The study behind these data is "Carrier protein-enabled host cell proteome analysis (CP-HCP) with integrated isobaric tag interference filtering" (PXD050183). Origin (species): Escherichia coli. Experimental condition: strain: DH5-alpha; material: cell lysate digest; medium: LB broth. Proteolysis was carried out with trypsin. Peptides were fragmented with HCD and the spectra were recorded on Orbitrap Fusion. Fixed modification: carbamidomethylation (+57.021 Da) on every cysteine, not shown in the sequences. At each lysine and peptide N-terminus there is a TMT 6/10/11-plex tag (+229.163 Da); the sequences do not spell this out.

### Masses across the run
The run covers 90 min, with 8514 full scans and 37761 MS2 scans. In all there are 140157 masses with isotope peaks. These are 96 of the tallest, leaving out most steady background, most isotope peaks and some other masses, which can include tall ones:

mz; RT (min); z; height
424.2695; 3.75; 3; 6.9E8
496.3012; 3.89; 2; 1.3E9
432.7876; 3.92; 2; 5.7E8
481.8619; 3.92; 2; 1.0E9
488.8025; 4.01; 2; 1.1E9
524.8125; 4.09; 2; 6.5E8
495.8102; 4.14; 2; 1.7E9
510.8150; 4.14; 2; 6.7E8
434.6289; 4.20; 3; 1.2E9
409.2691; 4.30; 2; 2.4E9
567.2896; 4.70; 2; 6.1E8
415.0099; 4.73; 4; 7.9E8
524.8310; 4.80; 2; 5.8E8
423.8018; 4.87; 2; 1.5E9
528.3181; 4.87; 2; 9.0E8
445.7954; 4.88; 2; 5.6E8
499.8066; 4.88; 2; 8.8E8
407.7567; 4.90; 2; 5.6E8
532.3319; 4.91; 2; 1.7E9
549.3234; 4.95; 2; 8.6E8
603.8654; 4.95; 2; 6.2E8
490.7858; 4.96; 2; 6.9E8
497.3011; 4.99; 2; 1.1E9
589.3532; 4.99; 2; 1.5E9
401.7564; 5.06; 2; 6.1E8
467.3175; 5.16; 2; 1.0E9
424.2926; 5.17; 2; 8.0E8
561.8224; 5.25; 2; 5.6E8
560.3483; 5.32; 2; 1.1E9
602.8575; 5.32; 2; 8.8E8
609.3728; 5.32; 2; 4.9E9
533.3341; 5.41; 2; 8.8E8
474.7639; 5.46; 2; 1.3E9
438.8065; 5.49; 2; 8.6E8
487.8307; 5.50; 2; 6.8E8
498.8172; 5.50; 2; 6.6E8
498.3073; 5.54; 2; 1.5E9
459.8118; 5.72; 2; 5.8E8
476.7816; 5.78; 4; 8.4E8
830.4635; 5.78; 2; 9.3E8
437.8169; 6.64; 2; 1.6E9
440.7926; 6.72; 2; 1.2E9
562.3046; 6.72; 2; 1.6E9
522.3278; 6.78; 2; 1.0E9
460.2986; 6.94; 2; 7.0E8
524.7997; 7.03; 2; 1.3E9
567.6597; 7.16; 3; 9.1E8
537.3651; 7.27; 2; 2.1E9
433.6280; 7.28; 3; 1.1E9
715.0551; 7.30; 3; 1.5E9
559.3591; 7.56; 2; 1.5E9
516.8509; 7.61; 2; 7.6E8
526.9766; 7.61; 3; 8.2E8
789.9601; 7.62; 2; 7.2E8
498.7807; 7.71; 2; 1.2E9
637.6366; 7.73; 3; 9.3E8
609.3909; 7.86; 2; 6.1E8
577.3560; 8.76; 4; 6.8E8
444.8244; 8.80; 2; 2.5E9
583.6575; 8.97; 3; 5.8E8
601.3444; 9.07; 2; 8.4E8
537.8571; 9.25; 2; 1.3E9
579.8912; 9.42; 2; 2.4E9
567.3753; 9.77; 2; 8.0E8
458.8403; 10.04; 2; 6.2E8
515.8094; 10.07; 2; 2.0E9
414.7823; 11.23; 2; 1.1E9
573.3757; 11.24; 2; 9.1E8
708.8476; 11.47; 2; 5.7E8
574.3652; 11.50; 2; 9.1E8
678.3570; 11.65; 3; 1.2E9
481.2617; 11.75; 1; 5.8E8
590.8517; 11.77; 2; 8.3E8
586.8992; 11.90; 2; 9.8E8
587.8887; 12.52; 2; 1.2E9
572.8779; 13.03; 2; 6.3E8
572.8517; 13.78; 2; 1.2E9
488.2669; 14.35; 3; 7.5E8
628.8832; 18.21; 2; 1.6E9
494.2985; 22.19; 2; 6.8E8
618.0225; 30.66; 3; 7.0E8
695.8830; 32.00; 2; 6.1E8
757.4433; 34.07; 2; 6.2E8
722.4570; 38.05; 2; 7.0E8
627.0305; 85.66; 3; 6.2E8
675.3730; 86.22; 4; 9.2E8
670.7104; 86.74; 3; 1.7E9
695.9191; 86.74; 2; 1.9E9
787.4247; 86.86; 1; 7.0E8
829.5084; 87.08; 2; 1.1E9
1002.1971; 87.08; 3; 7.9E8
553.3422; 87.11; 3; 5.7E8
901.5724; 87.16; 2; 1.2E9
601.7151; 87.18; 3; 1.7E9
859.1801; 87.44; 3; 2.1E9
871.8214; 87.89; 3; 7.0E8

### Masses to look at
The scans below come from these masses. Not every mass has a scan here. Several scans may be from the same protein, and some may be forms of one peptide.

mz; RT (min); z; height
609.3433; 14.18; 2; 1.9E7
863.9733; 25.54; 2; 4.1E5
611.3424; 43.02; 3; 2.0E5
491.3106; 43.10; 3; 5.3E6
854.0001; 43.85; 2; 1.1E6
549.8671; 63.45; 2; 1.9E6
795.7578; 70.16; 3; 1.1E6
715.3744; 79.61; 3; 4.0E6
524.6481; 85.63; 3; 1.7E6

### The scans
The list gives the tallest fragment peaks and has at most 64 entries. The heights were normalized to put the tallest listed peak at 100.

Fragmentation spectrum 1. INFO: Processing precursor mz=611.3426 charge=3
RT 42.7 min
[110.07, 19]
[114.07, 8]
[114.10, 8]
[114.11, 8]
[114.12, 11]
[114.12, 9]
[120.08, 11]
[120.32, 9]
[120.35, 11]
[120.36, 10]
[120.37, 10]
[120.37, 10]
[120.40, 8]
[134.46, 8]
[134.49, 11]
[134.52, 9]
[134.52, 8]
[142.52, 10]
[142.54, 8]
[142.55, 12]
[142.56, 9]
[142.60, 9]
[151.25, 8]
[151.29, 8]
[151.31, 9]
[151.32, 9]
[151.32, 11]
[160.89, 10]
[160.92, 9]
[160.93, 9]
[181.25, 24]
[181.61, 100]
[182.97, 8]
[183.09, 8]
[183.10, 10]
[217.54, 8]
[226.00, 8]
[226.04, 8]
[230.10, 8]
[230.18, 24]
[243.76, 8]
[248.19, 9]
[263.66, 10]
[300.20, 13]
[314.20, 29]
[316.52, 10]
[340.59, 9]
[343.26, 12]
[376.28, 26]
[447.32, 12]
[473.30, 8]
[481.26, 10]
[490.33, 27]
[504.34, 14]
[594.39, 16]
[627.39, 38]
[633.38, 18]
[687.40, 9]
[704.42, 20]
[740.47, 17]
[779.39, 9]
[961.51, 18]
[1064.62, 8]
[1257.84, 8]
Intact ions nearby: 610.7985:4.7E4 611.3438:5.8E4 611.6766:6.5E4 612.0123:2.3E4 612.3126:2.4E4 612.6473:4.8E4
Peak labels: 110.07 (imm H), 120.08 (imm F), 314.20 (b(3)++), 343.26 (b(1)+), 376.28 (y(1)+), 481.26 (y(6)++), 490.33 (b(2)+), 504.34 (y(2)+), 627.39 (b(3)+), 633.38 (y(3)+), 687.40 (y(4)-NH3+), 704.42 (y(4)+), 740.47 (b(4)+), 961.51 (y(6)+)
Sequences that fit:
1. IFHLMPCAEQK (confidence 99%)
Source protein: CDP-diacylglycerol--serine O-phosphatidyltransferase PssA (pssA, P23830)

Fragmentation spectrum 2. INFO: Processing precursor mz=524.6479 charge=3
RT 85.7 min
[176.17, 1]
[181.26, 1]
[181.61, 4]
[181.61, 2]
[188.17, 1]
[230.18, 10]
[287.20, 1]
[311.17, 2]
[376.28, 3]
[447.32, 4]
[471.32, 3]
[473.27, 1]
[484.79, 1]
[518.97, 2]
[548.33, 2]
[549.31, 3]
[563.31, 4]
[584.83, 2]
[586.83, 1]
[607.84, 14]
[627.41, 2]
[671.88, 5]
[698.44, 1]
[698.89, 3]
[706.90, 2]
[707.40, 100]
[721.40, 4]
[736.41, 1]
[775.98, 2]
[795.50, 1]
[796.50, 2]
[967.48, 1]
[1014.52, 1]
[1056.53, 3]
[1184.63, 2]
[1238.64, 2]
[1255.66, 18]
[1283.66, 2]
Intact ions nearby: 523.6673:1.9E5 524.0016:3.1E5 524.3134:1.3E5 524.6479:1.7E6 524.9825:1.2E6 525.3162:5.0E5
Peak labels: 287.20 (b(1)+), 376.28 (y(1)+), 447.32 (y(2)+), 473.27 (y(6)++), 518.97 (precursor-NH3+++), 586.83 (y(8)++), 627.41 (b(4)+), 698.44 (b(5)+)
Sequences that fit:
1. GILNALYEAK, carrying a sodium ion in place of a proton (+21.982 Da) at an undetermined site (confidence 40%)
2. something else (confidence 60%)
Source protein: CDP-diacylglycerol--serine O-phosphatidyltransferase PssA (pssA, P23830), if the peptide is right

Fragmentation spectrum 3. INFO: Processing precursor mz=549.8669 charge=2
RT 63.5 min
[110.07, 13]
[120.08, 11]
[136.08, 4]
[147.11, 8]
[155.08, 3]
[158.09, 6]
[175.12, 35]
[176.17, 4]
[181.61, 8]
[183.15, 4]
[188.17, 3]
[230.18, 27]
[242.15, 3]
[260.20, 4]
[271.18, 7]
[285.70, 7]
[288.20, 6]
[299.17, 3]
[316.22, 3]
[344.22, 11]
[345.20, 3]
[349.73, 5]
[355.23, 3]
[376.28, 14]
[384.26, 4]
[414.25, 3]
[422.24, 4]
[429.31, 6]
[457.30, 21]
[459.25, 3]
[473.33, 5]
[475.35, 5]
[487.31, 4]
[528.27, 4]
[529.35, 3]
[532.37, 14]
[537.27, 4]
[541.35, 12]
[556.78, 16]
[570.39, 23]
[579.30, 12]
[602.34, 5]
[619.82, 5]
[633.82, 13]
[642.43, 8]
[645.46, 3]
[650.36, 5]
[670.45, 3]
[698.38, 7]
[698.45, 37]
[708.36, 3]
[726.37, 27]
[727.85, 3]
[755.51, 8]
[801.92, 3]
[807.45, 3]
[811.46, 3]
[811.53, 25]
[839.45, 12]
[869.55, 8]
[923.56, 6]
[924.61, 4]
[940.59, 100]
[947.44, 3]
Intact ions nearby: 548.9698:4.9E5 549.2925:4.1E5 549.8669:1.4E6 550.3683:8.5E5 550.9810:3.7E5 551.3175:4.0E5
Peak labels: 158.09 (y(1)-NH3+), 175.12 (y(1)+), 271.18 (y(2)-NH3+), 288.20 (y(2)+), 316.22 (a(1)+), 344.22 (b(1)+), 355.23 (int. IIQ), 384.26 (y(3)-NH3+), 429.31 (a(2)+), 457.30 (b(2)+), 529.35 (y(4)+), 541.35 (precursor-NH3++), 570.39 (b(3)+), 642.43 (y(5)+), 670.45 (a(4)+), 698.45 (b(4)+), 755.51 (y(6)+), 811.53 (b(5)+), 924.61 (b(6)+)
Sequences that fit:
1. NIIQLLR (confidence 98%)
Source protein: CDP-diacylglycerol--serine O-phosphatidyltransferase PssA (pssA, P23830)

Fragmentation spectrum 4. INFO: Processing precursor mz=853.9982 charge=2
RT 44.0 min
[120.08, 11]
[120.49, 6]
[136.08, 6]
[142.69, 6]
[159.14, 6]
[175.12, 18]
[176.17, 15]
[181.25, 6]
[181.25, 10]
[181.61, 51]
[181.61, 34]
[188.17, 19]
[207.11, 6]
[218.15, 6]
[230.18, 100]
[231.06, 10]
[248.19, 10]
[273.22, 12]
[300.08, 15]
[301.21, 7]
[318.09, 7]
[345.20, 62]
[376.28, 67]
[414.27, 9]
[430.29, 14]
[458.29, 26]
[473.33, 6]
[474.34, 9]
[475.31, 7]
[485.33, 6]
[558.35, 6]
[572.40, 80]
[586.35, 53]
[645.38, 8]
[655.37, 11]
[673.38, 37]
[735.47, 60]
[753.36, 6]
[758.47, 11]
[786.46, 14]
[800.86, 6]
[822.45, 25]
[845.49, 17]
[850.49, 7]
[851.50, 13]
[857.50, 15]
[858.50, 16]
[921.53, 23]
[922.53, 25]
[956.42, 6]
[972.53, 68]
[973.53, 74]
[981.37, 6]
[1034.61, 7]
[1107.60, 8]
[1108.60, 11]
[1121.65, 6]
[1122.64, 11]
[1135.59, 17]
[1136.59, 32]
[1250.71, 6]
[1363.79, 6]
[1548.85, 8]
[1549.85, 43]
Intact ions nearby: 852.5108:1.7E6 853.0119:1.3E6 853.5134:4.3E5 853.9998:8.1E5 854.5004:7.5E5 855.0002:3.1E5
Peak labels: 136.08 (imm Y), 345.20 (b(1)+), 376.28 (y(1)+), 430.29 (a(2)+), 458.29 (b(2)+), 558.35 (a(3)+), 572.40 (y(3)+), 586.35 (b(3)+), 645.38 (a(4)+), 655.37 (b(4)-H2O+), 673.38 (b(4)+), 735.47 (y(4)+), 758.47 (a(5)+), 786.46 (b(5)+), 845.49 (precursor-NH3++), 850.49 (y(5)+), 857.50 (b(6)+), 858.50 (b(6)+ M+1), 921.53 (y(6)+), 922.53 (y(6)+ M+1), 972.53 (b(7)+), 973.53 (b(7)+ M+1), 1034.61 (y(7)+), 1107.60 (a(8)+), 1121.65 (y(8)+), 1135.59 (b(8)+)
Sequences that fit:
1. DLQSIADYPVK (confidence 99%)
Source protein: CDP-diacylglycerol--serine O-phosphatidyltransferase PssA (pssA, P23830)

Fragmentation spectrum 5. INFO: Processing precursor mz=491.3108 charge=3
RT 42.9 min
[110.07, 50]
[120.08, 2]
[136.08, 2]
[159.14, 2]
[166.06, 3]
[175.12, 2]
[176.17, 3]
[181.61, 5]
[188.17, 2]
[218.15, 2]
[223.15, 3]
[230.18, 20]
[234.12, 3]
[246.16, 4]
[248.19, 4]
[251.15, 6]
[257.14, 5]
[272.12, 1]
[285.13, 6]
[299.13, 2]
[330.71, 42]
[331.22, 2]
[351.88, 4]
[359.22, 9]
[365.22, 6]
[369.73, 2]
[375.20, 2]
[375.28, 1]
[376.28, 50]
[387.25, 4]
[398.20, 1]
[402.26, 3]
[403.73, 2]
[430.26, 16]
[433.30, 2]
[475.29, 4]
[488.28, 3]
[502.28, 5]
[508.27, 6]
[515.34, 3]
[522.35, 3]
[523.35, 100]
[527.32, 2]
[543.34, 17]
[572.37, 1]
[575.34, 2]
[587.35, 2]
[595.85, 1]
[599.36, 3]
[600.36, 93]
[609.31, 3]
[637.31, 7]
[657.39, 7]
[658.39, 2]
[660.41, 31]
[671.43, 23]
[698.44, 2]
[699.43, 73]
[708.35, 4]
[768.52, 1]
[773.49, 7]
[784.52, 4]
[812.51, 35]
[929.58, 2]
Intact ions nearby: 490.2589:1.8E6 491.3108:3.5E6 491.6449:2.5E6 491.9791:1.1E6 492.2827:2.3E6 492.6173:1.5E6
Peak labels: 110.07 (imm H), 120.08 (imm F), 223.15 (int. LH-CO), 251.15 (int. LH), 257.14 (int. HF-CO), 285.13 (int. HF), 330.71 (y(3)++), 331.22 (a(1)+), 359.22 (b(1)+), 376.28 (y(1)+), 387.25 (y(4)++), 402.26 (a(2)+), 430.26 (b(2)+), 475.29 (b(7)++), 515.34 (a(3)+), 523.35 (y(2)+), 543.34 (b(3)+), 572.37 (a(4)+), 600.36 (b(4)+), 660.41 (y(3)+), 671.43 (a(5)+), 699.43 (b(5)+), 773.49 (y(4)+), 784.52 (a(6)+), 812.51 (b(6)+), 929.58 (y(6)+)
Sequences that fit:
1. EALGVLHFK (confidence 99%)
Source protein: CDP-diacylglycerol--serine O-phosphatidyltransferase PssA (pssA, P23830)

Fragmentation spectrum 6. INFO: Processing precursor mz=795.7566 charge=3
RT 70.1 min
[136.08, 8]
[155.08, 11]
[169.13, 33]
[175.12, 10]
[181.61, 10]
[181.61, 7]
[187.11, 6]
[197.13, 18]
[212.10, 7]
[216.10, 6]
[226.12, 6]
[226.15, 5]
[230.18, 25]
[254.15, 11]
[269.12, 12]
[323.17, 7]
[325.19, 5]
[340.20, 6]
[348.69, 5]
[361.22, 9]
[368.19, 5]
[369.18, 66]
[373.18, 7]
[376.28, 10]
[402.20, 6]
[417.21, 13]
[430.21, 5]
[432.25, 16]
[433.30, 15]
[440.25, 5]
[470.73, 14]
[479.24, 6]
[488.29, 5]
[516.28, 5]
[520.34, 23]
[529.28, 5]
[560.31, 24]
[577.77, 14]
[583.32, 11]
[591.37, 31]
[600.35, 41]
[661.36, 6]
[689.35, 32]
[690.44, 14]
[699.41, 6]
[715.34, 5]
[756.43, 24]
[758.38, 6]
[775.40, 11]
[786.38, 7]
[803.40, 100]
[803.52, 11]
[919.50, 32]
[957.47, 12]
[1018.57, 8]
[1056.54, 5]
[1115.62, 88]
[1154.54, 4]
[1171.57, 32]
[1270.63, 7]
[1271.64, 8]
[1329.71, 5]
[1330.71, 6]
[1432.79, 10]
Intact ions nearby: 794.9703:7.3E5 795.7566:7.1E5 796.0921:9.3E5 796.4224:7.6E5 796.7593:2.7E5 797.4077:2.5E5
Peak labels: 136.08 (imm Y), 155.08 (int. PG), 169.13 (int. VP-CO), 175.12 (y(1)+), 197.13 (int. VP), 212.10 (int. NP), 216.10 (int. NT), 254.15 (int. PGV), 269.12 (int. NPG), 325.19 (int. PIN), 361.22 (b(1)+), 368.19 (int. NPGV), 369.18 (int. PGVD), 373.18 (y(3)-NH3+), 417.21 (int. PVYG), 432.25 (b(2)+), 516.28 (int. PVYGV), 560.31 (b(3)+), 583.32 (y(5)-NH3+), 600.35 (y(5)+), 661.36 (a(4)+), 689.35 (b(4)+), 699.41 (y(6)+), 756.43 (y(7)+), 775.40 (a(5)+), 786.38 (b(5)-NH3+), 803.40 (b(5)+), 919.50 (y(8)+), 957.47 (b(7)+), 1018.57 (y(9)+), 1056.54 (b(8)+), 1115.62 (y(10)+), 1154.54 (b(9)-NH3+), 1171.57 (b(9)+), 1270.63 (b(10)+), 1271.64 (b(10)+ M+1), 1329.71 (y(12)+), 1330.71 (y(12)+ M+1)
Sequences that fit:
1. MAQENPGVDVPVYGVPINTR (confidence 99%)
Source protein: CDP-diacylglycerol--serine O-phosphatidyltransferase PssA (pssA, P23830)

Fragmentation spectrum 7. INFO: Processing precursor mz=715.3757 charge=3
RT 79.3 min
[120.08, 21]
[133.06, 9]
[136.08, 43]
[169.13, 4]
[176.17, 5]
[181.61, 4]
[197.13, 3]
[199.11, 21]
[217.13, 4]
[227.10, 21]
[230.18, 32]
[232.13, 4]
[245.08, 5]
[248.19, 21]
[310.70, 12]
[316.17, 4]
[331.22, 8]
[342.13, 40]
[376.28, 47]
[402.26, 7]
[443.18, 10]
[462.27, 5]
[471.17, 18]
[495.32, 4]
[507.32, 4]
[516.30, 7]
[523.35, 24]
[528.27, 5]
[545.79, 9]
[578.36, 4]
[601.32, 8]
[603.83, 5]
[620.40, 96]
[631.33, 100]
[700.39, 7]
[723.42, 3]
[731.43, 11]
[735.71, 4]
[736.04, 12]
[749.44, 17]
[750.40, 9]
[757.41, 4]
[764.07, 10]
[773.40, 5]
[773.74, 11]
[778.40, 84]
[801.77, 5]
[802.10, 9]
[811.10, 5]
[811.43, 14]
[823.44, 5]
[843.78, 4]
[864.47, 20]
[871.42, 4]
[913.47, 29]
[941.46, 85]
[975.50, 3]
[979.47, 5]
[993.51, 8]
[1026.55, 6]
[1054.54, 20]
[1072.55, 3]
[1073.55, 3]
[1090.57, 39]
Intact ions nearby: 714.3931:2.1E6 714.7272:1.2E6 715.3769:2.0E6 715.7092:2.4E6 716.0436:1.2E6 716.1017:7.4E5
Peak labels: 120.08 (imm F), 136.08 (imm Y), 199.11 (int. PE-CO), 227.10 (int. PE), 245.08 (int. ED), 310.70 (y(3)++), 331.22 (b(1)+), 342.13 (int. PED), 376.28 (y(1)+), 402.26 (b(2)+), 516.30 (b(3)+), 523.35 (y(2)+), 545.79 (y(7)++), 620.40 (y(3)+), 631.33 (b(4)+), 731.43 (y(4)-H2O+), 749.44 (y(4)+), 750.40 (a(5)+), 757.41 (y(10)++), 778.40 (b(5)+), 864.47 (y(5)+), 913.47 (a(6)+), 941.46 (b(6)+), 975.50 (y(6)-H2O+), 993.51 (y(6)+), 1026.55 (a(7)+), 1054.54 (b(7)+), 1072.55 (y(7)-H2O+), 1073.55 (y(7)-NH3+), 1090.57 (y(7)+)
Sequences that fit:
1. TANDFYIPEDEPFK (confidence 99%)
Source protein: CDP-diacylglycerol--serine O-phosphatidyltransferase PssA (pssA, P23830)

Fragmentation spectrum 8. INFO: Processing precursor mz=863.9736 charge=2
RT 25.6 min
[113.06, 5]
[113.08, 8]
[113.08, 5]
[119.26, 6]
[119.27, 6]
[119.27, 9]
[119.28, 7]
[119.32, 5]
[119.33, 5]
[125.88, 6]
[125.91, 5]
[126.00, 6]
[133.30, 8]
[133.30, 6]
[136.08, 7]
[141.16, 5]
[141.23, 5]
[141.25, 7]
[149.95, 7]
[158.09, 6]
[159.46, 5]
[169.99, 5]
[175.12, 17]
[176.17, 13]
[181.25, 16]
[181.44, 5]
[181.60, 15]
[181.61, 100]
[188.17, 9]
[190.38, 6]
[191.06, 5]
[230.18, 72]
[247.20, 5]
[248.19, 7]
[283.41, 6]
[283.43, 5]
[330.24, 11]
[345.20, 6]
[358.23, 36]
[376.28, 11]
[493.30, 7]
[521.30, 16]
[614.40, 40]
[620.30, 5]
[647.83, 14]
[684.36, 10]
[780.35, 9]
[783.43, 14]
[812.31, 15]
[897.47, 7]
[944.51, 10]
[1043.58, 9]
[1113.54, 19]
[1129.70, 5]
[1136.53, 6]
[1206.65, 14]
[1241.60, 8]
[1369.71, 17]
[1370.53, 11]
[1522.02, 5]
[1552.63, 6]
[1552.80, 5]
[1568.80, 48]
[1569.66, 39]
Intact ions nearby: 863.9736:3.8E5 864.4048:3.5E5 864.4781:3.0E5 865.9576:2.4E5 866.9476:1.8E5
Peak labels: 136.08 (imm Y), 158.09 (y(1)-NH3+), 175.12 (y(1)+), 330.24 (a(1)+), 358.23 (b(1)+), 493.30 (a(2)+), 521.30 (b(2)+), 614.40 (y(5)+), 684.36 (b(3)+), 783.43 (b(4)+), 897.47 (b(5)+), 944.51 (y(8)+), 1043.58 (y(9)+), 1113.54 (b(7)+), 1206.65 (y(10)+), 1241.60 (b(8)+), 1369.71 (y(11)+), 1552.80 (b(11)+)
Sequences that fit:
1. QYYVNTDQLVVR (confidence 99%)
Source protein: CDP-diacylglycerol--serine O-phosphatidyltransferase PssA (pssA, P23830)

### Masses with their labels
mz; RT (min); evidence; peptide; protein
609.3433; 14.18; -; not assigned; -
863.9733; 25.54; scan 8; QYYVNTDQLVVR; pssA
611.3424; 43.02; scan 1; IFHLMPCAEQK; pssA
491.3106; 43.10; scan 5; EALGVLHFK; pssA
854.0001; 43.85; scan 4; DLQSIADYPVK; pssA
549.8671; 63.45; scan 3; NIIQLLR; pssA
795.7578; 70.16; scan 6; MAQENPGVDVPVYGVPINTR; pssA
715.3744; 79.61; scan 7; TANDFYIPEDEPFK; pssA
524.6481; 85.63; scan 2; GILNALYEAK with a sodium ion in place of a proton (+21.982 Da) (unlocalised) (only a guess); pssA, if the peptide is right

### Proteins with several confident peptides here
- Scans 1, 3, 4, 5, 6, 7 and 8: 7 peptides of CDP-diacylglycerol--serine O-phosphatidyltransferase PssA (pssA, P23830). These scans cover residues 112-140, 256-266, 283-289, 302-315, 336-347 and 420-430 of its 451 residues. Scan 2 may belong here too.